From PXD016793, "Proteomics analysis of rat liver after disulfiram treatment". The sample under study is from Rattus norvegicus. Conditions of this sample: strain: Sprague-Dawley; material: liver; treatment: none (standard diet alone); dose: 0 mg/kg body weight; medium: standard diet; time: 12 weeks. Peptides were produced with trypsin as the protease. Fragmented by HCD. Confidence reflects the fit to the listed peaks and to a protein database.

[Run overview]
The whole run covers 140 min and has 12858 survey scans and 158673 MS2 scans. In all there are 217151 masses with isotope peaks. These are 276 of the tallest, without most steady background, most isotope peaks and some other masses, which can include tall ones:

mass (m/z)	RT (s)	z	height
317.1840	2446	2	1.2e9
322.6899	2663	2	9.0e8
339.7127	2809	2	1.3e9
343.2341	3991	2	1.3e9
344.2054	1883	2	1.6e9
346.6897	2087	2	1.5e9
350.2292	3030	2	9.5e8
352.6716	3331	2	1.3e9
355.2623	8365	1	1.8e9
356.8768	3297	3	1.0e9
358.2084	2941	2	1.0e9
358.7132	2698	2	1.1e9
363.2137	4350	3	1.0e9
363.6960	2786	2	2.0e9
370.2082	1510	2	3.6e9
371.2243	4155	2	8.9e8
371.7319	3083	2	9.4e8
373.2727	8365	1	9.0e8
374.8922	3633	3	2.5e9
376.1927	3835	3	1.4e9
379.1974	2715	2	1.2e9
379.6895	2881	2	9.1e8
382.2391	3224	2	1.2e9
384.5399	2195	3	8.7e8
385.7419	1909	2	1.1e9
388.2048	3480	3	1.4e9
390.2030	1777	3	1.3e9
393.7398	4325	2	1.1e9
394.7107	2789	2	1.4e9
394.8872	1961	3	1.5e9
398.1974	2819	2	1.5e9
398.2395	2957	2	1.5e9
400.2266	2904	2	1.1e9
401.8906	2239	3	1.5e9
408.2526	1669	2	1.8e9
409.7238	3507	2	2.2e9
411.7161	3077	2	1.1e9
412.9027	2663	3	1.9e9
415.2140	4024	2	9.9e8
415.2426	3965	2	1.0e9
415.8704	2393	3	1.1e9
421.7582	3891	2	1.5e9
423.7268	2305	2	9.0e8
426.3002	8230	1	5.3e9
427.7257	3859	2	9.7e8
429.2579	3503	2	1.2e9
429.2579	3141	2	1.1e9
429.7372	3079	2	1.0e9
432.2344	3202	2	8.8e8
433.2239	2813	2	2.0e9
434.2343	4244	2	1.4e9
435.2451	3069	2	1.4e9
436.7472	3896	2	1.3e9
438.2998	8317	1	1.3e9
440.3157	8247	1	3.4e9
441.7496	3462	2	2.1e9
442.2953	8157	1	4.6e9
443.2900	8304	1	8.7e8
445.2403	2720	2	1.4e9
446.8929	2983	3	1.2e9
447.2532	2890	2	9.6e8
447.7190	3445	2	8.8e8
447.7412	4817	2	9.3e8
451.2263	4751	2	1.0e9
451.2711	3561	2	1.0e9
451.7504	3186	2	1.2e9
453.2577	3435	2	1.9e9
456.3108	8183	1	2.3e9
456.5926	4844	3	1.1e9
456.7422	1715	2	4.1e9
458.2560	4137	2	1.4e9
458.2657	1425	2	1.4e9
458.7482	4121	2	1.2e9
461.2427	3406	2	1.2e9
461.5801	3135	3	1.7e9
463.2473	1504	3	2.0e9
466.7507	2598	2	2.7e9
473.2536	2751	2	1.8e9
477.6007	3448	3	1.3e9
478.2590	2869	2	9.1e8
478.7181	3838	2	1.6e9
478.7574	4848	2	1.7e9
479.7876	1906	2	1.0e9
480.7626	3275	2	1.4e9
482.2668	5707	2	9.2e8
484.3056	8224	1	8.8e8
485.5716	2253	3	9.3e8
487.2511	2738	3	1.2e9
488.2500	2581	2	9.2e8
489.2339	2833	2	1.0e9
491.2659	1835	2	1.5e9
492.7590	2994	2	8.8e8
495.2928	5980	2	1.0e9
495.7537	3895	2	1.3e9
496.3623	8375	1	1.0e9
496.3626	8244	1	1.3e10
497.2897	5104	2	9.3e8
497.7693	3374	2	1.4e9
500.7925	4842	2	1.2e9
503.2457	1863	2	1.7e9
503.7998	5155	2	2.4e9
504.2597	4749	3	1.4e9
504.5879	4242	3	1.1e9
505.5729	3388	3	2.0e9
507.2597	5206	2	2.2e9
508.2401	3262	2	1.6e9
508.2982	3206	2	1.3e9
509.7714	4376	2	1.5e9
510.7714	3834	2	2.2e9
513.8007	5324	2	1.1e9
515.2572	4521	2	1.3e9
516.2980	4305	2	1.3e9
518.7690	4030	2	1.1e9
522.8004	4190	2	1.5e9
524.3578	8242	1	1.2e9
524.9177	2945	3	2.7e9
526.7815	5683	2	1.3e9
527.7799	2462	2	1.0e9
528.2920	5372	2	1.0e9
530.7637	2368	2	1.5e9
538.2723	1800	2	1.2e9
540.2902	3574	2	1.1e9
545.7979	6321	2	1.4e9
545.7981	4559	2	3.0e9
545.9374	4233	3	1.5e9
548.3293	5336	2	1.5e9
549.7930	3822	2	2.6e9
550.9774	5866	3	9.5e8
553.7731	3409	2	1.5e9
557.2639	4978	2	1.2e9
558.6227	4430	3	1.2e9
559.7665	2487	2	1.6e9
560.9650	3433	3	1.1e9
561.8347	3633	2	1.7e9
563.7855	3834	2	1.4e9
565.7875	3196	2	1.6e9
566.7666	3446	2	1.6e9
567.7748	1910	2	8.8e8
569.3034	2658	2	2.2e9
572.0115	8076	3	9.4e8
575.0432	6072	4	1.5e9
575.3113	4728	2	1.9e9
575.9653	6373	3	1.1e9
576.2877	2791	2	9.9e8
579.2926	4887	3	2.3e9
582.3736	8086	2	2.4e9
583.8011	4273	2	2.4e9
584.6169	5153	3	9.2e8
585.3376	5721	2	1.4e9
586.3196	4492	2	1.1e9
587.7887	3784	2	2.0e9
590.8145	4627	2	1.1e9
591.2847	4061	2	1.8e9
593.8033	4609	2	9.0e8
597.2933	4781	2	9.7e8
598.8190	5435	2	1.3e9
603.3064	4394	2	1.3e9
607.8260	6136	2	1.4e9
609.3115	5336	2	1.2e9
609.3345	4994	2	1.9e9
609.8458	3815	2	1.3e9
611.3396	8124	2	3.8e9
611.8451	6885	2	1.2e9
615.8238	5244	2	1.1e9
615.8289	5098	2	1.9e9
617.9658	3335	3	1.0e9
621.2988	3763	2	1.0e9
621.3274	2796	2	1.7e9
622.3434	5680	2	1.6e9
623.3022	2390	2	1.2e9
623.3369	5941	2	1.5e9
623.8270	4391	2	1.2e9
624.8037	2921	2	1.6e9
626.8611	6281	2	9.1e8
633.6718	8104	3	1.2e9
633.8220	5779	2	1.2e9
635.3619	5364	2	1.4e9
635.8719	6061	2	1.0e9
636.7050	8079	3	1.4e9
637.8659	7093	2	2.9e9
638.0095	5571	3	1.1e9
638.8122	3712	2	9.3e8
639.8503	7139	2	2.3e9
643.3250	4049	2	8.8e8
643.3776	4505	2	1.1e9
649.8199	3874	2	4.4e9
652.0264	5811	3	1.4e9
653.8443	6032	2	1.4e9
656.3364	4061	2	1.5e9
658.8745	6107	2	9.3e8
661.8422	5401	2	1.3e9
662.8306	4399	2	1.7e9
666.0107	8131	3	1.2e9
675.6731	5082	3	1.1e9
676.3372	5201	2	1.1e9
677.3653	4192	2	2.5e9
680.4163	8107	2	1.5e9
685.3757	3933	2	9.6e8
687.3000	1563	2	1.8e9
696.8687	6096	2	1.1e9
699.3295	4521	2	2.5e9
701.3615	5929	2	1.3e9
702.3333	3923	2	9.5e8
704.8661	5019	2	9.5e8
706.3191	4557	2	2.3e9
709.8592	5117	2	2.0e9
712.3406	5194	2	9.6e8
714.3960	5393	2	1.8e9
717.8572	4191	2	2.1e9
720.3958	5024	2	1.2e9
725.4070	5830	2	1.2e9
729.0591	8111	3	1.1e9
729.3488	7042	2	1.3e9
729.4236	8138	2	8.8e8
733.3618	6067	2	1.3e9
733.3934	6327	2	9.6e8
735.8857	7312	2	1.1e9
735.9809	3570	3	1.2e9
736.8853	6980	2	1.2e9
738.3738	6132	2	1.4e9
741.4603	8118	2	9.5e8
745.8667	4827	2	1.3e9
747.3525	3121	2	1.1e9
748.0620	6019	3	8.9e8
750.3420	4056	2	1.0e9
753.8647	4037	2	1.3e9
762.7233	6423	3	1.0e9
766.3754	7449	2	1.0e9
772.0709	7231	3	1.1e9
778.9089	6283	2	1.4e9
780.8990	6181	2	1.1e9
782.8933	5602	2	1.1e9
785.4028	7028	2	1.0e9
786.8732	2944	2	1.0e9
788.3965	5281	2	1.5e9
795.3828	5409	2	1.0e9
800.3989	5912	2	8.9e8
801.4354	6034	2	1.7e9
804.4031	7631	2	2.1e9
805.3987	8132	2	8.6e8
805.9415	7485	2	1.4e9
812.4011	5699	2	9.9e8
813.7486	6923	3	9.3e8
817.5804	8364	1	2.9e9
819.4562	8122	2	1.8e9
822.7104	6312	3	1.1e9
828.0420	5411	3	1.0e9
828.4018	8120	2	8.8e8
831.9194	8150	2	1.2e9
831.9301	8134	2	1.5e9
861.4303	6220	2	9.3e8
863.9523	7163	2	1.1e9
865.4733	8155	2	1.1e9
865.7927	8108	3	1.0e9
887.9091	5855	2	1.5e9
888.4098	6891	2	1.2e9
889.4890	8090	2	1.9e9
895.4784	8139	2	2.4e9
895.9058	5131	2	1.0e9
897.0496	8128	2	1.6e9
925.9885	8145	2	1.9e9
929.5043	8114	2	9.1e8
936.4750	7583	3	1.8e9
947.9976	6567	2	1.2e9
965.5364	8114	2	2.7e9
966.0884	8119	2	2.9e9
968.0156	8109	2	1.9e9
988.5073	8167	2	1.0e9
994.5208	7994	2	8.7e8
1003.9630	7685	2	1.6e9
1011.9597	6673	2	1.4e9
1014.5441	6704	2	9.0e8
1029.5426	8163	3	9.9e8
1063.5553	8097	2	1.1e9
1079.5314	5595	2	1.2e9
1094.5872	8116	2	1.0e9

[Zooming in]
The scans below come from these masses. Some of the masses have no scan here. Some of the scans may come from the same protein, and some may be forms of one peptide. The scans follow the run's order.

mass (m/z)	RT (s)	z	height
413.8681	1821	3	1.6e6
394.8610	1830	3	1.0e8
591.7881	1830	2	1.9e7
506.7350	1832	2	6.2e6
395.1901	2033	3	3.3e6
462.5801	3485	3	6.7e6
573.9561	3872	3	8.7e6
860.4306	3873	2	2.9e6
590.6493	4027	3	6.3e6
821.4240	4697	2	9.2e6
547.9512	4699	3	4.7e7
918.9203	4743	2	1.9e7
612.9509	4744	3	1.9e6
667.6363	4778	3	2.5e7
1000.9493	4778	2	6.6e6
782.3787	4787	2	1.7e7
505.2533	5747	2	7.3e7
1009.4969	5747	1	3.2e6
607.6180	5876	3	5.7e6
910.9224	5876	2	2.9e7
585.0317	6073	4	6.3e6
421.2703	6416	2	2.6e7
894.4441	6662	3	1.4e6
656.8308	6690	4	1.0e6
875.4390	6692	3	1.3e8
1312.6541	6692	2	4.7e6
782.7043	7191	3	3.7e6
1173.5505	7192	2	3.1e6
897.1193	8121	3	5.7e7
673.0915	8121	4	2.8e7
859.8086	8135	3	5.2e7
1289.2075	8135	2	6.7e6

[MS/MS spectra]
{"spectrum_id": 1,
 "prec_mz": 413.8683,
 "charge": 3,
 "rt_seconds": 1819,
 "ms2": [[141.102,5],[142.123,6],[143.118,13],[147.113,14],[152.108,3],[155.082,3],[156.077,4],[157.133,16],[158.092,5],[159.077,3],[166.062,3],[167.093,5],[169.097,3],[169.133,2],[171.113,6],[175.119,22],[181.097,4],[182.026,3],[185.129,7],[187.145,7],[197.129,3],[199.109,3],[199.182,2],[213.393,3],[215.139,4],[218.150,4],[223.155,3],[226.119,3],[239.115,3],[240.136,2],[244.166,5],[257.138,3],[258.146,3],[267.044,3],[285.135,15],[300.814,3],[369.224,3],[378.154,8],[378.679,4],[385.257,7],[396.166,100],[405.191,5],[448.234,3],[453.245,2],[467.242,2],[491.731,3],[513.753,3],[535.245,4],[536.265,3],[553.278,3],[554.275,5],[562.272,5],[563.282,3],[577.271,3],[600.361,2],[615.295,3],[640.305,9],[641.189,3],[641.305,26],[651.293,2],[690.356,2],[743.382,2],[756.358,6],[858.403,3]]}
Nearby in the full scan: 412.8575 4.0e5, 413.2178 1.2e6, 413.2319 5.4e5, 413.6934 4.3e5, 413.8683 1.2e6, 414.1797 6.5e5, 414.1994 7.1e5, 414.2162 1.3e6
Sequences that fit: {"VASPEH[Carbamidomethyl]NC[Carbamidomethyl]LR": 0.90}
Source protein: Acyl-coenzyme A synthetase ACSM5, mitochondrial (Acsm5, Q6AYT9)
Peak annotations: 175.119 y_1 | 448.234 y_3 | 562.272 y_4 | 756.358 y_5 | 378.679 y_5(2+) | 491.731 y_7(2+) | 535.245 y_8(2+) | 171.113 b_2 | 258.146 b_3 | 158.092 y_1-NH3 | 240.136 b_3-H2O | 143.118 a_2

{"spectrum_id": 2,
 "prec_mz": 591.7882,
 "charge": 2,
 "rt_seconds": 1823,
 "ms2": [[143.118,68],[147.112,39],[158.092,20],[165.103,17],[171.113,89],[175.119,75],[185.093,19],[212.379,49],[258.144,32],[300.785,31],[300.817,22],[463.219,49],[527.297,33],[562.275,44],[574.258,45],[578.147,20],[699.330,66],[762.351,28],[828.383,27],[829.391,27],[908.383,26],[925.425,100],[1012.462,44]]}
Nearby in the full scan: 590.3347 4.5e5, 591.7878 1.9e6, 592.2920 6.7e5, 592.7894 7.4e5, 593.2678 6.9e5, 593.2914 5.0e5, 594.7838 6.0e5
Relative to scan 1, the neutral mass is about 57.02 Da lighter. Shared peaks include scan 1's b_2, b_3, y_1 and y_4. Shifted by that mass, divided by the ion's charge: scan 1's y_5 to 699.330, y_7(2+) to 463.219.
Sequences that fit: {"VASPEHNC[Carbamidomethyl]LR": 0.99}
Source protein: Acyl-coenzyme A synthetase ACSM5, mitochondrial (Acsm5, Q6AYT9)
Peak annotations: 175.119 y_1 | 562.275 y_4 | 699.330 y_5 | 828.383 y_6 | 925.425 y_7 | 463.219 y_7(2+) | 1012.462 y_8 | 171.113 b_2 | 258.144 b_3 | 158.092 y_1-NH3 | 143.118 a_2 | 185.093 internal SP | 829.391 y_6 iso1

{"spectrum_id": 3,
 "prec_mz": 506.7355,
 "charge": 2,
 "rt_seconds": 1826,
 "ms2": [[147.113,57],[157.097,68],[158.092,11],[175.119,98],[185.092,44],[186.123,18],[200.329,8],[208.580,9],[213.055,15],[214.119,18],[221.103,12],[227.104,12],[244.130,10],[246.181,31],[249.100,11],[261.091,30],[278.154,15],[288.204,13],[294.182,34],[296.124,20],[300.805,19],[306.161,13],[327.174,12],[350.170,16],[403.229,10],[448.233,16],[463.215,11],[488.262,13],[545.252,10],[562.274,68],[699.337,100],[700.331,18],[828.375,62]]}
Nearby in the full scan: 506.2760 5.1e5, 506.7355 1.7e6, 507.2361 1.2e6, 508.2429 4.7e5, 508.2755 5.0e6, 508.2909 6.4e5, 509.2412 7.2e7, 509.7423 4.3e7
Against scan 2, this peptide measures about 170.11 Da lighter. The two peak together, so the shorter may have broken off the longer in the ion source. Recurring here: scan 2's y_1, y_4, y_5, y_6 and y_7(2+).
Sequences that fit: {"SPEHNC[Carbamidomethyl]LR": 0.99}
Source protein: Acyl-coenzyme A synthetase ACSM5, mitochondrial (Acsm5, Q6AYT9)
Peak annotations: 175.119 y_1 | 288.204 y_2 | 448.233 y_3 | 562.274 y_4 | 699.337 y_5 | 350.170 y_5(2+) | 828.375 y_6 | 463.215 y_7(2+) | 185.092 b_2 | 158.092 y_1-NH3 | 545.252 y_4-NH3 | 296.124 b_3-H2O | 157.097 a_2 | 227.104 internal PE

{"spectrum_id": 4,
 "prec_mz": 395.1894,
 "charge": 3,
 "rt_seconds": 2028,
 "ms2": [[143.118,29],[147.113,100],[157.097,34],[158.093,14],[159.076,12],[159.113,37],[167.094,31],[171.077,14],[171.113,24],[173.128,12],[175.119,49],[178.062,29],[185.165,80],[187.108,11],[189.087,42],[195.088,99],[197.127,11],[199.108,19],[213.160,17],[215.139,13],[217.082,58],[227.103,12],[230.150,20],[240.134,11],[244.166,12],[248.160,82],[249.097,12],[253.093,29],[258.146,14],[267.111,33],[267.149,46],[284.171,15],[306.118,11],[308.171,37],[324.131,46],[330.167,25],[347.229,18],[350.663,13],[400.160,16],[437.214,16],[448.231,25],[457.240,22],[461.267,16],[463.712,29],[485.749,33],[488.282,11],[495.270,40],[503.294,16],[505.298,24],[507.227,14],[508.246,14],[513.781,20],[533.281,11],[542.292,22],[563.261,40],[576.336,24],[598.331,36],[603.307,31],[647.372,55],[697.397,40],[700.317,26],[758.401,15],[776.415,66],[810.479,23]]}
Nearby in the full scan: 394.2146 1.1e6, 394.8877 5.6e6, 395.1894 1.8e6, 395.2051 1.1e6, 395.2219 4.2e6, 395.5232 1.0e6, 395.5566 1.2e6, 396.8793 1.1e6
Compared with scan 2, this peptide measures about 0.98 Da heavier. Recurring here: that scan's b_2, b_3 and y_1. Moved by the same mass, divided by the ion's charge: that scan's y_4 to 563.261, y_5 to 700.317, y_7(2+) to 463.712.
Sequences that fit: {"VASPEHN[Deamidated]C[Carbamidomethyl]LR": 0.99}
Source protein: Acyl-coenzyme A synthetase ACSM5, mitochondrial (Acsm5, Q6AYT9)
Peak annotations: 175.119 y_1 | 448.231 y_3 | 563.261 y_4 | 700.317 y_5 | 350.663 y_5(2+) | 463.712 y_7(2+) | 507.227 y_8(2+) | 171.113 b_2 | 258.146 b_3 | 158.093 y_1-NH3 | 240.134 b_3-H2O | 143.118 a_2 | 230.150 a_3

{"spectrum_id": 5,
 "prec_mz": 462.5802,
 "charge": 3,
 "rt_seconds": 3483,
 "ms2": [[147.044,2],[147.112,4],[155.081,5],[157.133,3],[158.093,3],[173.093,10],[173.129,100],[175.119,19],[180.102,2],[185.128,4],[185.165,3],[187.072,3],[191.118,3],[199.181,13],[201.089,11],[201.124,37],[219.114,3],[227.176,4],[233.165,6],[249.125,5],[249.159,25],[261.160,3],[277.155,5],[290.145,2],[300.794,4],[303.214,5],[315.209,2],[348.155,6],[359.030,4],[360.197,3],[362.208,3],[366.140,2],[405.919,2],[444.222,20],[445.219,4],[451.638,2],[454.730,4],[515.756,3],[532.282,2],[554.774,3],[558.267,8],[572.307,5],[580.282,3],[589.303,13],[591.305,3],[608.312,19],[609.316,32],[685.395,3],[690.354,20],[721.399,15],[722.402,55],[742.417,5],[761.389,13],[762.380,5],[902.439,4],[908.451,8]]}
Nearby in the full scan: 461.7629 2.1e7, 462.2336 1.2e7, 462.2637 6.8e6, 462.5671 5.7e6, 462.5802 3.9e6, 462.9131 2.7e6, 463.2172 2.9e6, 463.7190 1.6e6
Sequences that fit: {"ILEGAC[Carbamidomethyl]GLKPGDR": 0.99}
Source protein: Acyl-coenzyme A synthetase ACSM5, mitochondrial (Acsm5, Q6AYT9)
Peak annotations: 175.119 y_1 | 290.145 y_2 | 444.222 y_4 | 572.307 y_5 | 685.395 y_6 | 742.417 y_7 | 902.439 y_8 | 515.756 y_10(2+) | 580.282 y_11(2+) | 227.176 b_2 | 158.093 y_1-NH3 | 199.181 a_2

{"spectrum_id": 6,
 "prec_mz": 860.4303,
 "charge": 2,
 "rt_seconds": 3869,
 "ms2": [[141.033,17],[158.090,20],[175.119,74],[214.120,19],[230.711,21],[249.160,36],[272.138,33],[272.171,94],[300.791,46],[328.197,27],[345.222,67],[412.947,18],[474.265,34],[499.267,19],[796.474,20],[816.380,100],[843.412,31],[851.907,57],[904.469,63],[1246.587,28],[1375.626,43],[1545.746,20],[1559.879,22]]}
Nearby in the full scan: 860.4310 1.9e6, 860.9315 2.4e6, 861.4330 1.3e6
Sequences that fit: {"RDVQTTDTSIEELGR": 0.90}
Source protein: Stomatin-like protein 2, mitochondrial (Stoml2, Q4FZT0)
Peak annotations: 175.119 y_1 | 345.222 y_3 | 474.265 y_4 | 904.469 y_8 | 272.138 b_2 | 499.267 b_4 | 816.380 b_7 | 1246.587 b_11 | 1375.626 b_12 | 1545.746 b_14 | 158.090 y_1-NH3 | 328.197 y_3-NH3 | 851.907 p-NH3(2+)

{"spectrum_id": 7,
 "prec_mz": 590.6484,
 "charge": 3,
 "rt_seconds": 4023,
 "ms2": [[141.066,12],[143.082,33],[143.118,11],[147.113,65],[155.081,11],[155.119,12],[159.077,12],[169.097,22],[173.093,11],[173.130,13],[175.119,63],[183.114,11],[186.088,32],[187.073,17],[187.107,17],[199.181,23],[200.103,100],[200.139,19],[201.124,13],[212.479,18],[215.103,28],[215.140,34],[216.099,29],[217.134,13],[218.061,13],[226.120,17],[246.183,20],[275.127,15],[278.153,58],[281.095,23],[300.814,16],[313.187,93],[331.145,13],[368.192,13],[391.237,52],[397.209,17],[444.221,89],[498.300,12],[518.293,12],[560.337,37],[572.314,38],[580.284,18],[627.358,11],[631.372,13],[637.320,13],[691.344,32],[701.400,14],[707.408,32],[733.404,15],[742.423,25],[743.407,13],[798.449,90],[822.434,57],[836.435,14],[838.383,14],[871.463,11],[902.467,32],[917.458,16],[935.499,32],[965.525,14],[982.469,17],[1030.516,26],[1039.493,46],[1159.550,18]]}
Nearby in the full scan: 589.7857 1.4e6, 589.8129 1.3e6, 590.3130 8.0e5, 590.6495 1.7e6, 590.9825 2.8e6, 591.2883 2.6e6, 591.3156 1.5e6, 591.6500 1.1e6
Relative to scan 5, the neutral mass is about 384.20 Da heavier. Shared peaks include scan 5's y_1, y_4, y_5, y_7 and y_11(2+).
Sequences that fit: {"KAANILEGAC[Carbamidomethyl]GLKPGDR": 0.99}
Source protein: Acyl-coenzyme A synthetase ACSM5, mitochondrial (Acsm5, Q6AYT9)
Peak annotations: 175.119 y_1 | 444.221 y_4 | 572.314 y_5 | 742.423 y_7 | 902.467 y_8 | 1030.516 y_10 | 1159.550 y_11 | 580.284 y_11(2+) | 200.139 b_2 | 498.300 b_5 | 278.153 y_5-NH3(2+) | 183.114 b_2-NH3 | 368.192 b_4-NH3 | 331.145 internal C[Carbamidomethyl]GL
Likely co-fragmented peptide: AAGC[Carbamidomethyl]DFTNVVK (2+, m/z 591.28): 143.082 b_2 | 147.113 y_1 | 200.103 b_3 | 246.183 y_2 | 560.337 y_5 | 707.408 y_6 | 822.434 y_7 | 982.469 y_8 | 1039.493 y_9

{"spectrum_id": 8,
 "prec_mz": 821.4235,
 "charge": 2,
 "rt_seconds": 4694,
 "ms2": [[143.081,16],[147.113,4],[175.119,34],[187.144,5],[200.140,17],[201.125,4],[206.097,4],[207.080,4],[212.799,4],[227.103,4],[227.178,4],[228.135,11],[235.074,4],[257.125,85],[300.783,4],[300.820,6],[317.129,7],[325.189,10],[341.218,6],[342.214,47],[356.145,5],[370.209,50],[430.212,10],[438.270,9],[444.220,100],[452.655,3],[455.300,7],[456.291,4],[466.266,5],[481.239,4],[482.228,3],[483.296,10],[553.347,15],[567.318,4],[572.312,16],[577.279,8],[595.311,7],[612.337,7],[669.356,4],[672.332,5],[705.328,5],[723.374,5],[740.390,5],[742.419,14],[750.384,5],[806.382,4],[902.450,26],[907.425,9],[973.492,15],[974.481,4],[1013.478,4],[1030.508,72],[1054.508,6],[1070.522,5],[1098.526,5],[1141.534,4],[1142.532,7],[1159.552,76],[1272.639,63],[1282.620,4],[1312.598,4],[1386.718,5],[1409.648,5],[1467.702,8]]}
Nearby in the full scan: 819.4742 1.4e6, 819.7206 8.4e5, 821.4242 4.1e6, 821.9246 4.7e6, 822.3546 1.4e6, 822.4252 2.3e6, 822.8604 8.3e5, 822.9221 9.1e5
Compared with scan 7, this peptide measures about 128.09 Da lighter. Recurring here: that scan's y_1, y_4, y_5, y_7, y_8, y_10 and y_11. Shifted by that mass: that scan's b_5 to 370.209 (b_4 here).
Sequences that fit: {"AANILEGAC[Carbamidomethyl]GLKPGDR": 0.99}
Source protein: Acyl-coenzyme A synthetase ACSM5, mitochondrial (Acsm5, Q6AYT9)
Peak annotations: 175.119 y_1 | 444.220 y_4 | 572.312 y_5 | 742.419 y_7 | 902.450 y_8 | 973.492 y_9 | 1030.508 y_10 | 1159.552 y_11 | 1272.639 y_12 | 750.384 y_14(2+) | 143.081 b_2 | 257.125 b_3 | 370.209 b_4 | 483.296 b_5 | 612.337 b_6 | 669.356 b_7 | 740.390 b_8 | 1070.522 b_11 | 1013.478 y_10-NH3 | 1141.534 y_11-H2O | 1142.532 y_11-NH3 | 466.266 b_5-NH3 | 595.311 b_6-NH3 | 723.374 b_8-NH3 | 342.214 a_4 | 455.300 a_5 | 200.140 internal NI-CO | 228.135 internal NI | 341.218 internal NIL

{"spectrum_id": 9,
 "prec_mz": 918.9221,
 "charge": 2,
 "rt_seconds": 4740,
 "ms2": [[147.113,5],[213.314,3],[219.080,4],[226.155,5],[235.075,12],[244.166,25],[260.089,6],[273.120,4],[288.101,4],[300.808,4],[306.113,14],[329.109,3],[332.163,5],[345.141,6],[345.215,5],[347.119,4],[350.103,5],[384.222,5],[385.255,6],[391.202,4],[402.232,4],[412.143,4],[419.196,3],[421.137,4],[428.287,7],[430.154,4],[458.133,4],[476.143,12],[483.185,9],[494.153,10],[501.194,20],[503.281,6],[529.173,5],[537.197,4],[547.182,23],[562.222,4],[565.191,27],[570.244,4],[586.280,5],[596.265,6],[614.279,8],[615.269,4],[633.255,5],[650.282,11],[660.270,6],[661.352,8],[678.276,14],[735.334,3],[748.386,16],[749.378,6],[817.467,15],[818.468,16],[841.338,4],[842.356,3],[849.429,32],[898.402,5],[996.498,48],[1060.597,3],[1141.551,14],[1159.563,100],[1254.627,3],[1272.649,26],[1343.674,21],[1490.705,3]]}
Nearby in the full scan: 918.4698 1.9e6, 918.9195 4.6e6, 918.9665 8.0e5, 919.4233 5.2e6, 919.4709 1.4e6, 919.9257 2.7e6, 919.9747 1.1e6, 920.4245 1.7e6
Sequences that fit: {"SGDSM[Oxidation]AIYFTSGTTGTPK": 0.99}
Source protein: Acyl-coenzyme A synthetase ACSM5, mitochondrial (Acsm5, Q6AYT9)
Peak annotations: 147.113 y_1 | 244.166 y_2 | 345.215 y_3 | 402.232 y_4 | 503.281 y_5 | 661.352 y_7 | 748.386 y_8 | 849.429 y_9 | 996.498 y_10 | 1159.563 y_11 | 1272.649 y_12 | 1343.674 y_13 | 1490.705 y_14 | 260.089 b_3 | 347.119 b_4 | 494.153 b_5 | 565.191 b_6 | 678.276 b_7 | 841.338 b_8 | 226.155 y_2-H2O | 384.222 y_4-H2O | 1141.551 y_11-H2O | 1254.627 y_12-H2O | 329.109 b_4-H2O | 430.154 b_5-CH4SO | 476.143 b_5-H2O | 501.194 b_6-CH4SO | 547.182 b_6-H2O | 614.279 b_7-CH4SO | 660.270 b_7-H2O | 537.197 a_6 | 650.282 a_7 | 219.080 internal M[Oxidation]A | 235.075 internal SM[Oxidation] | 288.101 internal SM[Oxidation]A-H2O | 306.113 internal SM[Oxidation]A | 332.163 internal M[Oxidation]AI | 350.103 internal DSM[Oxidation] | 419.196 internal SM[Oxidation]AI | 421.137 internal DSM[Oxidation]A

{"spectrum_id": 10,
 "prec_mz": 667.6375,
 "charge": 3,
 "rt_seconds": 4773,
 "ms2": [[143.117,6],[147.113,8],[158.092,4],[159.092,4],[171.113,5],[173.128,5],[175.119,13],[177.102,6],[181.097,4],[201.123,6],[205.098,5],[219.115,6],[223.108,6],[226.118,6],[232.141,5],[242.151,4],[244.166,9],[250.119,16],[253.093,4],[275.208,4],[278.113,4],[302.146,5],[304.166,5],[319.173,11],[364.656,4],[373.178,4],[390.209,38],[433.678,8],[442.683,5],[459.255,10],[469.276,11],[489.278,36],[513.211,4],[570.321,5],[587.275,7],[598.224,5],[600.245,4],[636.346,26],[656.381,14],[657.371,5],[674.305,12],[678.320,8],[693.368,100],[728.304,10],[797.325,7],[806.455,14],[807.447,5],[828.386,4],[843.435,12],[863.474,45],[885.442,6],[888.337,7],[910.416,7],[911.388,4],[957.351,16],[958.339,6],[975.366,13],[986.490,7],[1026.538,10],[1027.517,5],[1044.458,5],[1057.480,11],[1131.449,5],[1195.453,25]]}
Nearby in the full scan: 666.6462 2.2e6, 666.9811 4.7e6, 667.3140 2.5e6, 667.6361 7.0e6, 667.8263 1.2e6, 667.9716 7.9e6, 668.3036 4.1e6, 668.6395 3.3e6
Sequences that fit: {"M[Oxidation]VEHSQC[Carbamidomethyl]SYGLGFVASGR": 0.99}
Source protein: Acyl-coenzyme A synthetase ACSM5, mitochondrial (Acsm5, Q6AYT9)
Peak annotations: 175.119 y_1 | 232.141 y_2 | 319.173 y_3 | 390.209 y_4 | 489.278 y_5 | 636.346 y_6 | 693.368 y_7 | 806.455 y_8 | 863.474 y_9 | 1026.538 y_10 | 513.211 b_4 | 600.245 b_5 | 728.304 b_6 | 364.656 b_6(2+) | 888.337 b_7 | 975.366 b_8 | 1195.453 b_10 | 598.224 b_10(2+) | 158.092 y_1-NH3 | 302.146 y_3-NH3 | 957.351 b_8-H2O | 958.339 b_8-NH3 | 1131.449 b_10-CH4SO | 219.115 a_2 | 143.117 internal GL-CO | 171.113 internal GL | 177.102 internal GF-CO | 205.098 internal GF | 304.166 internal GFV

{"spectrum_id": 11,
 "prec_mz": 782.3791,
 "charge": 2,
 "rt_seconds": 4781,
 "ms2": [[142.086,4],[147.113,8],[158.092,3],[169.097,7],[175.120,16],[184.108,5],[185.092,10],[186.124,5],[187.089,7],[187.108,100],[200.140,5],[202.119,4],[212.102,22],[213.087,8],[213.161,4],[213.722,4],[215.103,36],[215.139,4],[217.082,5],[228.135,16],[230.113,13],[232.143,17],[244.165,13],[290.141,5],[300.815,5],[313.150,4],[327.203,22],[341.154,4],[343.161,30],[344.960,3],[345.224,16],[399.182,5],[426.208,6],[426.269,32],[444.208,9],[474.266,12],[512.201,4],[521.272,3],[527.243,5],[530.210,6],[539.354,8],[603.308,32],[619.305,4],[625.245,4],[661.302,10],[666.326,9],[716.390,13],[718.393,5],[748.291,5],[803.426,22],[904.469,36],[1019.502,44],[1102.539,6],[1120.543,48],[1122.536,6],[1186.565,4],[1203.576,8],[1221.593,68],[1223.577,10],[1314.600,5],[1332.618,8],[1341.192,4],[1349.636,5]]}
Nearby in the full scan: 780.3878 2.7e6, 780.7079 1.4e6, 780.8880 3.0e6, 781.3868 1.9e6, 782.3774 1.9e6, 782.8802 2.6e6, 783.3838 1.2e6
Against scan 6, the neutral mass is about 156.10 Da lighter. The peaks in common include scan 6's y_1, y_3, y_4 and y_8. Shifted by that mass: that scan's b_4 to 343.161 (b_3 here).
Sequences that fit: {"DVQTTDTSIEELGR": 0.99}
Source protein: Stomatin-like protein 2, mitochondrial (Stoml2, Q4FZT0)
Peak annotations: 175.120 y_1 | 232.143 y_2 | 345.224 y_3 | 474.266 y_4 | 603.308 y_5 | 716.390 y_6 | 803.426 y_7 | 904.469 y_8 | 1019.502 y_9 | 1120.543 y_10 | 1221.593 y_11 | 1349.636 y_12 | 215.103 b_2 | 343.161 b_3 | 444.208 b_4 | 1332.618 b_12 | 158.092 y_1-NH3 | 1102.539 y_10-H2O | 1203.576 y_11-H2O | 666.326 y_12-H2O(2+) | 527.243 b_5-H2O | 1314.600 b_12-H2O | 187.108 a_2 | 200.140 internal VQ-CO | 202.119 internal QT-CO | 212.102 internal QT-H2O | 217.082 internal TD | 228.135 internal VQ | 230.113 internal QT

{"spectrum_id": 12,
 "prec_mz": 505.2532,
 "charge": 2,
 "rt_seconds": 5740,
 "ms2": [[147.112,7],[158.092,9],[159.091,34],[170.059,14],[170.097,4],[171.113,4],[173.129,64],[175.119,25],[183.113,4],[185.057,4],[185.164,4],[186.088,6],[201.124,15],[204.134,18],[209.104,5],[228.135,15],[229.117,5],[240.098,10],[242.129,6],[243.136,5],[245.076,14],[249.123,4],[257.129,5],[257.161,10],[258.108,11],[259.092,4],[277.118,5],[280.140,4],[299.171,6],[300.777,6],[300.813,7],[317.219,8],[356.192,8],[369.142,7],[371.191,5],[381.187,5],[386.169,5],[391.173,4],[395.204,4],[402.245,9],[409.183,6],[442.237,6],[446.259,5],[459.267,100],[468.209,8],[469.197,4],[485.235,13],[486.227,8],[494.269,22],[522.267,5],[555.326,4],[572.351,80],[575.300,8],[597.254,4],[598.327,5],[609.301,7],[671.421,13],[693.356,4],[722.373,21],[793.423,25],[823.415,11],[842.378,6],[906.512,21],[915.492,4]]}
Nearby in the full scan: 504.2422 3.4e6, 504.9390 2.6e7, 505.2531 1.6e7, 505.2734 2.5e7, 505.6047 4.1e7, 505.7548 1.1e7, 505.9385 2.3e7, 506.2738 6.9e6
Sequences that fit: {"WTFEELGK": 0.90}
Source protein: Acyl-coenzyme A synthetase ACSM5, mitochondrial (Acsm5, Q6AYT9)
Peak annotations: 147.112 y_1 | 204.134 y_2 | 317.219 y_3 | 446.259 y_4 | 575.300 y_5 | 722.373 y_6 | 823.415 y_7 | 159.091 imm. W

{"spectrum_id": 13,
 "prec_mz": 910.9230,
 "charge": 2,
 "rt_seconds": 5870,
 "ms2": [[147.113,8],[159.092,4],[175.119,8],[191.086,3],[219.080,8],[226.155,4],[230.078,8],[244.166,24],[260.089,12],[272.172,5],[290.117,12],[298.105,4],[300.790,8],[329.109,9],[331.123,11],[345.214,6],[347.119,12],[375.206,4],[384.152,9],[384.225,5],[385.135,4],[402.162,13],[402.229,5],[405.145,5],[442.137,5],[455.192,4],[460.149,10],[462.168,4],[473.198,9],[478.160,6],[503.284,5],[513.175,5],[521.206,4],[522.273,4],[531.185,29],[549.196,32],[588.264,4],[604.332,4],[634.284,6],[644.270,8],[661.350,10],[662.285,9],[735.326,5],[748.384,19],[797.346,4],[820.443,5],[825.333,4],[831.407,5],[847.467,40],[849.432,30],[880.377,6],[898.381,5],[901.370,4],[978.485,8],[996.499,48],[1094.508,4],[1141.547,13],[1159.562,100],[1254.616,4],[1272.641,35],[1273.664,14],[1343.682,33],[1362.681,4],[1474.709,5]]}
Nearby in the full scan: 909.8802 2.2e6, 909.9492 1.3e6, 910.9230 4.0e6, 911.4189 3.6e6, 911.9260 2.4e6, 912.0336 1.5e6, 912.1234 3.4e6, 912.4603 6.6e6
Against scan 9, this peptide measures about 16.00 Da lighter. Shared peaks include that scan's y_5, y_7, y_8, y_9, y_10, y_11, y_12 and y_13. Moved by the same mass: scan 9's b_5 to 478.160, b_6 to 549.196, b_7 to 662.285, b_8 to 825.333, y_14 to 1474.709.
Sequences that fit: {"SGDSMAIYFTSGTTGTPK": 0.99}
Source protein: Acyl-coenzyme A synthetase ACSM5, mitochondrial (Acsm5, Q6AYT9)
Peak annotations: 147.113 y_1 | 244.166 y_2 | 345.214 y_3 | 402.229 y_4 | 503.284 y_5 | 604.332 y_6 | 661.350 y_7 | 748.384 y_8 | 849.432 y_9 | 996.499 y_10 | 1159.562 y_11 | 1272.641 y_12 | 1343.682 y_13 | 1474.709 y_14 | 260.089 b_3 | 347.119 b_4 | 478.160 b_5 | 549.196 b_6 | 662.285 b_7 | 825.333 b_8 | 226.155 y_2-H2O | 384.225 y_4-H2O | 831.407 y_9-H2O | 978.485 y_10-H2O | 1141.547 y_11-H2O | 329.109 b_4-H2O | 460.149 b_5-H2O | 531.185 b_6-H2O | 644.270 b_7-H2O | 521.206 a_6 | 634.284 a_7 | 797.346 a_8 | 191.086 internal SM-CO | 219.080 internal SM | 290.117 internal SMA | 405.145 internal DSMA

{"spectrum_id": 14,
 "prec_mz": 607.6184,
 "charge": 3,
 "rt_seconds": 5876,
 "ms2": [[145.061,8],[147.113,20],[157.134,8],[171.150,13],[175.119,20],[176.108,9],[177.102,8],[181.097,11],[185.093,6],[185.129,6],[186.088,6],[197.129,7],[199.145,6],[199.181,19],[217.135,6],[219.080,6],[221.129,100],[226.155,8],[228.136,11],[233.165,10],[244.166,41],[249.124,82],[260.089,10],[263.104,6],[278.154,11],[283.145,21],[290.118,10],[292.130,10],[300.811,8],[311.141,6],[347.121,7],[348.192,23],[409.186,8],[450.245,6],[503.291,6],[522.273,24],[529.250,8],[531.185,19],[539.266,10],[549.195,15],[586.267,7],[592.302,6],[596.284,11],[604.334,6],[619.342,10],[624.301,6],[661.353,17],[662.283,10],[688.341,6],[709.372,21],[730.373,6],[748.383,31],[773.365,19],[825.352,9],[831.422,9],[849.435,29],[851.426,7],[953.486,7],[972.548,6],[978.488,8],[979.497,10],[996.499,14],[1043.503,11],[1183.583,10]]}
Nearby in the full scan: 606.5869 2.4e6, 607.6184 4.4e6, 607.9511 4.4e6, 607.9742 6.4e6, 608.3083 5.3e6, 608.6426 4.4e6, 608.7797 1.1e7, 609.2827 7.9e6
Same neutral mass as scan 13, in a different charge state and at about the same time. The peaks in common include that scan's y_1, y_2, y_5, y_6, y_7, y_8, y_9 and y_10.
Sequences that fit: {"SGDSMAIYFTSGTTGTPK": 0.99}
Source protein: Acyl-coenzyme A synthetase ACSM5, mitochondrial (Acsm5, Q6AYT9)
Peak annotations: 147.113 y_1 | 244.166 y_2 | 503.291 y_5 | 604.334 y_6 | 661.353 y_7 | 748.383 y_8 | 849.435 y_9 | 996.499 y_10 | 145.061 b_2 | 260.089 b_3 | 347.121 b_4 | 549.195 b_6 | 662.283 b_7 | 825.352 b_8 | 226.155 y_2-H2O | 730.373 y_8-H2O | 831.422 y_9-H2O | 978.488 y_10-H2O | 531.185 b_6-H2O | 290.118 internal SMA | 348.192 internal AIY

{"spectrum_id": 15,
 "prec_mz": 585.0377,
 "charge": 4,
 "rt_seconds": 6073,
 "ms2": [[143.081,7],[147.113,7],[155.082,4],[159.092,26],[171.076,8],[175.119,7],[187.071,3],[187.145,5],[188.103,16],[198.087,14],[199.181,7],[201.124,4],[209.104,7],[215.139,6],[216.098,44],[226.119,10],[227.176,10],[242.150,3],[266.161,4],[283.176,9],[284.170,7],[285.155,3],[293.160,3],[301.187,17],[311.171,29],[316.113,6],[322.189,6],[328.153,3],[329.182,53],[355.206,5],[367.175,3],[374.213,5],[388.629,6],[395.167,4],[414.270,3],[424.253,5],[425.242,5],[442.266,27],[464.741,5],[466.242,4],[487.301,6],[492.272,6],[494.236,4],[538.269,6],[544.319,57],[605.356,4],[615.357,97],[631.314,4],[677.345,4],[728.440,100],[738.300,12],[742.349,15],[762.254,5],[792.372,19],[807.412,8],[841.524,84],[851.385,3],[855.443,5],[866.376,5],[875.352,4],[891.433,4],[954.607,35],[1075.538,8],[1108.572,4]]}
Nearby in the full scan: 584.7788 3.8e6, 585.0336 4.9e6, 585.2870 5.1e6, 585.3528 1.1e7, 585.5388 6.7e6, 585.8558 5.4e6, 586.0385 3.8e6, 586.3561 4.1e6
Sequences that fit: no confident match

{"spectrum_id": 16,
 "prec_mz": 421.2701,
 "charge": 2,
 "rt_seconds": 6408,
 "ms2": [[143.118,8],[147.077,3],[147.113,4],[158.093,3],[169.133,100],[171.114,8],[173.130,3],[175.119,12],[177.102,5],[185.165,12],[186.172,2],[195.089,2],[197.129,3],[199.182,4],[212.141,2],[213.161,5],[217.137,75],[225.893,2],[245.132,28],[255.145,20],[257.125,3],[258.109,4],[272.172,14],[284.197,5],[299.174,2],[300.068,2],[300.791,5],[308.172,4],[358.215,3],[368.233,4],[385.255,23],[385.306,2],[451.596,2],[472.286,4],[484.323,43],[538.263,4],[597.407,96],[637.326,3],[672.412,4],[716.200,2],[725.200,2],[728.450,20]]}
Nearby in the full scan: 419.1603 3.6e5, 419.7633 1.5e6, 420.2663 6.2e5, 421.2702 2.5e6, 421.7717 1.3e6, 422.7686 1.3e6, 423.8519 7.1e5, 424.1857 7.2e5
Sequences that fit: {"LMLVLPR": 0.99}
Source protein: Acyl-coenzyme A synthetase ACSM5, mitochondrial (Acsm5, Q6AYT9)
Peak annotations: 175.119 y_1 | 272.172 y_2 | 385.255 y_3 | 484.323 y_4 | 597.407 y_5 | 728.450 y_6 | 245.132 b_2 | 358.215 b_3 | 158.093 y_1-NH3 | 255.145 y_2-NH3 | 368.233 y_3-NH3 | 217.137 a_2 | 185.165 internal LV-CO | 213.161 internal LV

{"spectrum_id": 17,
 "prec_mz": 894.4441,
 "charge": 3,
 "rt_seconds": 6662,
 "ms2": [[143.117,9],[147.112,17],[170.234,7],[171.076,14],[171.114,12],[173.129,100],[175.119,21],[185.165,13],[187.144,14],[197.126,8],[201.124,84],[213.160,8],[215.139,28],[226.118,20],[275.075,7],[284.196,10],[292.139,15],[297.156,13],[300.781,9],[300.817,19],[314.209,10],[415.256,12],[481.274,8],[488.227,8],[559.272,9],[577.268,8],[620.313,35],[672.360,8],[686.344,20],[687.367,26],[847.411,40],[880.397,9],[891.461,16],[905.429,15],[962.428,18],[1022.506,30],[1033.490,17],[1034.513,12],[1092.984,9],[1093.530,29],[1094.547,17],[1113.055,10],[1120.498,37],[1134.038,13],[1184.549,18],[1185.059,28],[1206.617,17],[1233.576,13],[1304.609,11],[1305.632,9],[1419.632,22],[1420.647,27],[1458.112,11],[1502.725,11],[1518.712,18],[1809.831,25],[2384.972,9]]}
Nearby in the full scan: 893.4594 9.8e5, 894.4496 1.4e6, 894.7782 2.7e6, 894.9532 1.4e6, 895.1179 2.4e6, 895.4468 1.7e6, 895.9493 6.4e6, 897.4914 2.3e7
Sequences that fit: {"SIITSDALAPH[Carbamidomethyl]VDAISADC[Carbamidomethyl]PSLQSR": 0.75, "something unlisted": 0.25}
Source protein: Acyl-coenzyme A synthetase ACSM5, mitochondrial (Acsm5, Q6AYT9), if the peptide is right
Peak annotations: 175.119 y_1 | 687.367 y_6 | 847.411 y_7 | 962.428 y_8 | 1033.490 y_9 | 1120.498 y_10 | 1233.576 y_11 | 1304.609 y_12 | 1419.632 y_13 | 1518.712 y_14 | 1809.831 y_16 | 905.429 y_16(2+) | 1134.038 y_21(2+) | 1184.549 y_22(2+) | 201.124 b_2 | 314.209 b_3 | 415.256 b_4 | 173.129 a_2 | 187.144 internal IT-CO | 197.126 internal IT-H2O | 215.139 internal IT | 292.139 internal PH[Carbamidomethyl] | 577.268 internal PH[Carbamidomethyl]VDA | 1185.059 y_22(2+) iso1

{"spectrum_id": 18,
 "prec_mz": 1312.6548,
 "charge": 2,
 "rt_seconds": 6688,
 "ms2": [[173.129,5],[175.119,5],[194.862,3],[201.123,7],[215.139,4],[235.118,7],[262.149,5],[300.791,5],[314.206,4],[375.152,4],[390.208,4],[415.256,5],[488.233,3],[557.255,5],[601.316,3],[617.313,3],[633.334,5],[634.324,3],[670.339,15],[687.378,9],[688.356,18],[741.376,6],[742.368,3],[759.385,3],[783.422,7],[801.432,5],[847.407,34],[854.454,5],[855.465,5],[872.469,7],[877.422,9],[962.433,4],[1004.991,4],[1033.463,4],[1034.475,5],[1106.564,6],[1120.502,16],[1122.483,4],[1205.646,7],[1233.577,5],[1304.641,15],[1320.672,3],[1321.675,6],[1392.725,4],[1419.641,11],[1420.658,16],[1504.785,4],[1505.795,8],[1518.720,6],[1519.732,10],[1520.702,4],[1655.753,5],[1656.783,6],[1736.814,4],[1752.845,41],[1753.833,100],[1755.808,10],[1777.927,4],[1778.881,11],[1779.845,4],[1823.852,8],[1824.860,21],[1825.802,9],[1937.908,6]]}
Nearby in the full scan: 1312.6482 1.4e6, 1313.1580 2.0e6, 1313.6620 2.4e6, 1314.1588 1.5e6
Sequences that fit: {"SIITSDALAPHVDAISADC[Carbamidomethyl]PSLQSR": 0.99}
Source protein: Acyl-coenzyme A synthetase ACSM5, mitochondrial (Acsm5, Q6AYT9)
Peak annotations: 175.119 y_1 | 262.149 y_2 | 390.208 y_3 | 687.378 y_6 | 847.407 y_7 | 962.433 y_8 | 1033.463 y_9 | 1120.502 y_10 | 1233.577 y_11 | 1304.641 y_12 | 1419.641 y_13 | 1518.720 y_14 | 1655.753 y_15 | 1752.845 y_16 | 1823.852 y_17 | 201.123 b_2 | 314.206 b_3 | 415.256 b_4 | 617.313 b_6 | 688.356 b_7 | 801.432 b_8 | 872.469 b_9 | 1106.564 b_11 | 1205.646 b_12 | 1320.672 b_13 | 1504.785 b_15 | 1937.908 b_19 | 670.339 b_7-H2O | 783.422 b_8-H2O | 854.454 b_9-H2O | 173.129 a_2 | 215.139 internal IT | 235.118 internal PH | 375.152 internal TSDA | 633.334 internal PHVDAI | 855.465 b_9-H2O iso1 | 1034.475 y_9 iso1 | 1519.732 y_14 iso1

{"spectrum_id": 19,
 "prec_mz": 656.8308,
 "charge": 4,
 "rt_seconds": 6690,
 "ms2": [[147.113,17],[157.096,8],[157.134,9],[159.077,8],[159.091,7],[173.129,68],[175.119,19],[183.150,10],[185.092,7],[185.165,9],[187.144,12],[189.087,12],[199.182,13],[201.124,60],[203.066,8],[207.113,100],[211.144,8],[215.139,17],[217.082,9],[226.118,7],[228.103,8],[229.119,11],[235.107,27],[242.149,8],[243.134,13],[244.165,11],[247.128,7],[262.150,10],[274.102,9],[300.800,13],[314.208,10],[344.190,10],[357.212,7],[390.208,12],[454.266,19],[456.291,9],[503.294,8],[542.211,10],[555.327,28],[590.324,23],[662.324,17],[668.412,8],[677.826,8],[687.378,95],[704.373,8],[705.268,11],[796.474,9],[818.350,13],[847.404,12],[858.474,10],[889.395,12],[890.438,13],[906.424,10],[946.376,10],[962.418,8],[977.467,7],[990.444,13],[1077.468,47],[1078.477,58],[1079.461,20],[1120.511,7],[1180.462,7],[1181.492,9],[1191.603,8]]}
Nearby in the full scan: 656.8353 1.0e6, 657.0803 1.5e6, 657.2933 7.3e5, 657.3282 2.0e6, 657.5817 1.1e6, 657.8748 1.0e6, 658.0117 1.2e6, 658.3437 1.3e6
Same neutral mass as scan 18, in a different charge state and at about the same time. Recurring here: scan 18's b_3, y_1, y_2, y_3, y_6, y_7, y_8 and y_10.
Sequences that fit: {"SIITSDALAPHVDAISADC[Carbamidomethyl]PSLQSR": 0.90}
Source protein: Acyl-coenzyme A synthetase ACSM5, mitochondrial (Acsm5, Q6AYT9)
Peak annotations: 175.119 y_1 | 262.150 y_2 | 390.208 y_3 | 503.294 y_4 | 590.324 y_5 | 687.378 y_6 | 344.190 y_6(2+) | 847.404 y_7 | 962.418 y_8 | 1120.511 y_10 | 201.124 b_2 | 314.208 b_3 | 173.129 a_2 | 274.102 internal SDA

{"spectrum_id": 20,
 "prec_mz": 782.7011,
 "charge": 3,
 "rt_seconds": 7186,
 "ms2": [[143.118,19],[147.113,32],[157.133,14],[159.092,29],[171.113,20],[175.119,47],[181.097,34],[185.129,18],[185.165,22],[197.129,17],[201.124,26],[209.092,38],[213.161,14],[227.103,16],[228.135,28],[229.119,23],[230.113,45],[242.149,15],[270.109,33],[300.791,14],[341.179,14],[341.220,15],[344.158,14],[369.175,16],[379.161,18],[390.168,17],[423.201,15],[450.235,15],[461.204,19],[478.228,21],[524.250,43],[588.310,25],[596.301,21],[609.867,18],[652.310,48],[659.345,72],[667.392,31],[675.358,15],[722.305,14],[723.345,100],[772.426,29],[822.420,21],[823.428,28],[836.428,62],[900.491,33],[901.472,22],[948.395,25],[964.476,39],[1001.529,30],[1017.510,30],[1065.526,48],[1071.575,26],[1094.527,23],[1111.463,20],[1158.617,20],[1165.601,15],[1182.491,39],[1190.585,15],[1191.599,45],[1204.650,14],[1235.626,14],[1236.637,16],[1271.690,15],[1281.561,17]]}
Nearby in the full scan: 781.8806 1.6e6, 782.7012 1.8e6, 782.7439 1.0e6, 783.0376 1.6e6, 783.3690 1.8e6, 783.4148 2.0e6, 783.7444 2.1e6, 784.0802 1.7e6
Sequences that fit: {"ASYGVEDPEYAVTQLAQTTM[Oxidation]R": 0.99}
Source protein: Stomatin-like protein 2, mitochondrial (Stoml2, Q4FZT0)
Peak annotations: 175.119 y_1 | 423.201 y_3 | 524.250 y_4 | 652.310 y_5 | 723.345 y_6 | 836.428 y_7 | 964.476 y_8 | 1065.526 y_9 | 1235.626 y_11 | 1094.527 y_19(2+) | 379.161 b_4 | 478.228 b_5 | 722.305 b_7 | 948.395 b_9 | 1111.463 b_10 | 1182.491 b_11 | 1281.561 b_12 | 588.310 y_5-CH4SO | 659.345 y_6-CH4SO | 772.426 y_7-CH4SO | 900.491 y_8-CH4SO | 450.235 a_5 | 390.168 internal PEY | 461.204 internal PEYA | 1236.637 y_11 iso1

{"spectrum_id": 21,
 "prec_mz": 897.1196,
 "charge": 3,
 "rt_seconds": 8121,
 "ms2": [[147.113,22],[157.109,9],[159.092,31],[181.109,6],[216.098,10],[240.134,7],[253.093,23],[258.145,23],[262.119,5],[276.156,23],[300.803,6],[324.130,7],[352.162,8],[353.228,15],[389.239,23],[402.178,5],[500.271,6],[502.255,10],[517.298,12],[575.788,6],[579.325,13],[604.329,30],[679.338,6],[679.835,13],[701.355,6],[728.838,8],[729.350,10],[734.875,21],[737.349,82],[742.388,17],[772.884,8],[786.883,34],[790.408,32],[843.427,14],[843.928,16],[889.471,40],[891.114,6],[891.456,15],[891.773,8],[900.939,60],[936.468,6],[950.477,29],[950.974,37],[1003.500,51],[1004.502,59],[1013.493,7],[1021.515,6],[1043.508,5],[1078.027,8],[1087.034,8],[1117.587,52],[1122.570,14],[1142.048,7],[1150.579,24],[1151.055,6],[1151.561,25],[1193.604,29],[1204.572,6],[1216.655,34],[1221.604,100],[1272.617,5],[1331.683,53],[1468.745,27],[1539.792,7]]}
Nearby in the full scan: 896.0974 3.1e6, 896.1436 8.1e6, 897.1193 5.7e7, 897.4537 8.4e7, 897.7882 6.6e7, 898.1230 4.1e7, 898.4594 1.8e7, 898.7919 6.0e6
Sequences that fit: {"RPVPEYFNFAHDVLDVWSQLEK": 0.98}
Source protein: Acyl-coenzyme A synthetase ACSM5, mitochondrial (Acsm5, Q6AYT9)
Peak annotations: 147.113 y_1 | 276.156 y_2 | 389.239 y_3 | 517.298 y_4 | 604.329 y_5 | 790.408 y_6 | 1004.502 y_8 | 1117.587 y_9 | 1216.655 y_10 | 1331.683 y_11 | 1468.745 y_12 | 734.875 y_12(2+) | 1539.792 y_13 | 843.928 y_14(2+) | 353.228 b_3 | 579.325 b_5 | 742.388 b_6 | 1003.500 b_8 | 502.255 b_8(2+) | 575.788 b_9(2+) | 1221.604 b_10 | 679.835 b_11(2+) | 737.349 b_12(2+) | 786.883 b_13(2+) | 843.427 b_14(2+) | 900.939 b_15(2+) | 950.477 b_16(2+) | 1043.508 b_17(2+) | 1087.034 b_18(2+) | 1151.055 b_19(2+) | 258.145 y_2-H2O | 500.271 y_4-NH3 | 1204.572 b_10-NH3 | 728.838 b_12-NH3(2+) | 1078.027 b_18-H2O(2+) | 1142.048 b_19-H2O(2+) | 1193.604 a_10 | 891.114 p-H2O(3+) | 216.098 internal SQ | 253.093 internal HD | 262.119 internal FN | 324.130 internal AHD | 352.162 internal HDV | 402.178 internal WSQ | 159.092 imm. W | 891.456 p-H2O(3+) iso1 | 950.974 b_16(2+) iso1

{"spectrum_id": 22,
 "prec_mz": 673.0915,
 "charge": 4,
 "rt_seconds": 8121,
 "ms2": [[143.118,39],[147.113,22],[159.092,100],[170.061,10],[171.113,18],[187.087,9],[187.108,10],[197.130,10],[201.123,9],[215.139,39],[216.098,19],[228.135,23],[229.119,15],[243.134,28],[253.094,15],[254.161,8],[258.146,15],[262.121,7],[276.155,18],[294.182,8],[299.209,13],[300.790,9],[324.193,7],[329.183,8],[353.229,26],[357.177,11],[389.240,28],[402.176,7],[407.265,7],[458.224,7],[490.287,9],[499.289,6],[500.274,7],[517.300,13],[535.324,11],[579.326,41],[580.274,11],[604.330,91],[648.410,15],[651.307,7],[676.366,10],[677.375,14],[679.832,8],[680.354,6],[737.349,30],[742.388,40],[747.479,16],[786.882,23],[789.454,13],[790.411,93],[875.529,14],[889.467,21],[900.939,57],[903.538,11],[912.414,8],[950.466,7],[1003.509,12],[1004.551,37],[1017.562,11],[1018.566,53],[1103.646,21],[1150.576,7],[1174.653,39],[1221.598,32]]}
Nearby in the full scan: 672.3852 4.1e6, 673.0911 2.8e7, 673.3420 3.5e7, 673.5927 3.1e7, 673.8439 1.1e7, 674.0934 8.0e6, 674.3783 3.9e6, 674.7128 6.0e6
Same neutral mass as scan 21, at another charge and at about the same time. The peaks in common include scan 21's b_15(2+), b_16(2+), y_1, y_2, y_3, y_4, y_5 and y_6.
Sequences that fit: {"RPVPEYFNFAHDVLDVWSQLEK": 0.99}
Source protein: Acyl-coenzyme A synthetase ACSM5, mitochondrial (Acsm5, Q6AYT9)
Peak annotations: 147.113 y_1 | 276.155 y_2 | 389.240 y_3 | 517.300 y_4 | 604.330 y_5 | 790.411 y_6 | 254.161 b_2 | 353.229 b_3 | 579.326 b_5 | 742.388 b_6 | 889.467 b_7 | 1003.509 b_8 | 1150.576 b_9 | 1221.598 b_10 | 679.832 b_11(2+) | 737.349 b_12(2+) | 786.882 b_13(2+) | 900.939 b_15(2+) | 950.466 b_16(2+) | 258.146 y_2-H2O | 499.289 y_4-H2O | 500.274 y_4-NH3 | 197.130 internal PV | 201.123 internal LD-CO | 215.139 internal LE-CO | 216.098 internal SQ | 229.119 internal LD | 243.134 internal LE | 253.094 internal HD | 262.121 internal FN | 294.182 internal PVP | 329.183 internal SQL | 402.176 internal WSQ | 458.224 internal SQLE | 159.092 imm. W

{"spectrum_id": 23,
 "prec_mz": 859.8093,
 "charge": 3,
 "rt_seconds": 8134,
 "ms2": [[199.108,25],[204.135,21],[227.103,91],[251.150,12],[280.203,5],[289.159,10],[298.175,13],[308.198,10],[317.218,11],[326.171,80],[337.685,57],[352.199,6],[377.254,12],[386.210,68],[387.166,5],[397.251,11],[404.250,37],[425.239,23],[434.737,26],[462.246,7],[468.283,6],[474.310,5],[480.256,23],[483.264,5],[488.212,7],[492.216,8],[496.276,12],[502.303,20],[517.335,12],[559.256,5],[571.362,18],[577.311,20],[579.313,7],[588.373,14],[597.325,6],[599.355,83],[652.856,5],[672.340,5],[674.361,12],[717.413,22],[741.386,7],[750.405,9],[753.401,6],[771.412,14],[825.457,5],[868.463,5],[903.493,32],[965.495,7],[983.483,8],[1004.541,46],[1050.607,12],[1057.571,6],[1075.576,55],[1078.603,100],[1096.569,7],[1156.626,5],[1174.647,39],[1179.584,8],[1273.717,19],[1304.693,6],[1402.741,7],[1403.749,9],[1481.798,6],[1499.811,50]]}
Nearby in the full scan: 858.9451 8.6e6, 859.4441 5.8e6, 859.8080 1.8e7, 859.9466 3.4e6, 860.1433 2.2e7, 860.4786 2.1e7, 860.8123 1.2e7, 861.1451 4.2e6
Sequences that fit: {"IHTQPPPPPIPEVVATWEAISLGK": 0.99}
Source protein: Acyl-coenzyme A synthetase ACSM5, mitochondrial (Acsm5, Q6AYT9)
Peak annotations: 204.135 y_2 | 317.218 y_3 | 404.250 y_4 | 517.335 y_5 | 588.373 y_6 | 717.413 y_7 | 903.493 y_8 | 1004.541 y_9 | 1075.576 y_10 | 1174.647 y_11 | 1273.717 y_12 | 1499.811 y_14 | 750.405 y_14(2+) | 251.150 b_2 | 352.199 b_3 | 480.256 b_4 | 577.311 b_5 | 289.159 b_5(2+) | 674.361 b_6 | 337.685 b_6(2+) | 771.412 b_7 | 386.210 b_7(2+) | 868.463 b_8 | 434.737 b_8(2+) | 483.264 b_9(2+) | 1078.603 b_10 | 1304.693 b_12 | 652.856 b_12(2+) | 1057.571 y_10-H2O | 1156.626 y_11-H2O | 579.313 y_11-NH3(2+) | 1481.798 y_14-H2O | 462.246 b_4-H2O | 753.401 b_7-H2O | 1050.607 a_10 | 199.108 internal PE-CO | 227.103 internal PE | 308.198 internal PPI | 326.171 internal PEV | 387.166 internal WEA | 425.239 internal PEVV | 488.212 internal ATWE | 496.276 internal PEVVA | 502.303 internal PPPPI | 597.325 internal PEVVAT | 599.355 internal PPPPPI

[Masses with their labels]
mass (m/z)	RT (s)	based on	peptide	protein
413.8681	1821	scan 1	VASPEH[Carbamidomethyl]NC[Carbamidomethyl]LR	Acsm5
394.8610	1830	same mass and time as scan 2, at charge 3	VASPEHNC[Carbamidomethyl]LR	Acsm5
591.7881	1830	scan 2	VASPEHNC[Carbamidomethyl]LR	Acsm5
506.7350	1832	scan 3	SPEHNC[Carbamidomethyl]LR	Acsm5
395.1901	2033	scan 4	VASPEHN[Deamidated]C[Carbamidomethyl]LR	Acsm5
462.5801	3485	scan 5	ILEGAC[Carbamidomethyl]GLKPGDR	Acsm5
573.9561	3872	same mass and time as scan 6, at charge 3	RDVQTTDTSIEELGR	Stoml2
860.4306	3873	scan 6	RDVQTTDTSIEELGR	Stoml2
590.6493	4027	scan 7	KAANILEGAC[Carbamidomethyl]GLKPGDR	Acsm5
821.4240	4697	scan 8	AANILEGAC[Carbamidomethyl]GLKPGDR	Acsm5
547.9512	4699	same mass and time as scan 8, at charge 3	AANILEGAC[Carbamidomethyl]GLKPGDR	Acsm5
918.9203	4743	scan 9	SGDSM[Oxidation]AIYFTSGTTGTPK	Acsm5
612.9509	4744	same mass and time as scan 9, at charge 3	SGDSM[Oxidation]AIYFTSGTTGTPK	Acsm5
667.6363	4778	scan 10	M[Oxidation]VEHSQC[Carbamidomethyl]SYGLGFVASGR	Acsm5
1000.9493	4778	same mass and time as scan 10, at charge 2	M[Oxidation]VEHSQC[Carbamidomethyl]SYGLGFVASGR	Acsm5
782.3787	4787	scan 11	DVQTTDTSIEELGR	Stoml2
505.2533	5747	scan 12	WTFEELGK	Acsm5
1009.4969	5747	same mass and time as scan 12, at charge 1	WTFEELGK	Acsm5
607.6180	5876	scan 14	SGDSMAIYFTSGTTGTPK	Acsm5
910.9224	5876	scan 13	SGDSMAIYFTSGTTGTPK	Acsm5
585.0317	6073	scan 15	unlabelled	-
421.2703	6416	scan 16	LMLVLPR	Acsm5
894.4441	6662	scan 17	SIITSDALAPH[Carbamidomethyl]VDAISADC[Carbamidomethyl]PSLQSR (uncertain)	Acsm5, if the peptide is right
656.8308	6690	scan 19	SIITSDALAPHVDAISADC[Carbamidomethyl]PSLQSR	Acsm5
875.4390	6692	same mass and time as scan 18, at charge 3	SIITSDALAPHVDAISADC[Carbamidomethyl]PSLQSR	Acsm5
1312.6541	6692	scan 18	SIITSDALAPHVDAISADC[Carbamidomethyl]PSLQSR	Acsm5
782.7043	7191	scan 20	ASYGVEDPEYAVTQLAQTTM[Oxidation]R	Stoml2
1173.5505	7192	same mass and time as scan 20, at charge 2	ASYGVEDPEYAVTQLAQTTM[Oxidation]R	Stoml2
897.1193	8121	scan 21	RPVPEYFNFAHDVLDVWSQLEK	Acsm5
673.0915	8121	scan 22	RPVPEYFNFAHDVLDVWSQLEK	Acsm5
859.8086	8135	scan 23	IHTQPPPPPIPEVVATWEAISLGK	Acsm5
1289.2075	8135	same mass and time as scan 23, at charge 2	IHTQPPPPPIPEVVATWEAISLGK	Acsm5

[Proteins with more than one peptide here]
- Scans 1, 2, 3, 4, 5, 7, 8, 9, 10, 12, 13, 14, 16, 18, 19, 21, 22 and 23: 12 peptides of Acyl-coenzyme A synthetase ACSM5, mitochondrial (Acsm5, Q6AYT9). These scans cover residues 22-67, 89-96, 100-123, 164-188, 208-217 and 220-255 of its 578 residues. Scan 17 may belong here too.
- Scans 6, 11 and 20: 3 peptides of Stomatin-like protein 2, mitochondrial (Stoml2, Q4FZT0). These scans cover residues 115-135 and 335-349 of its 353 residues.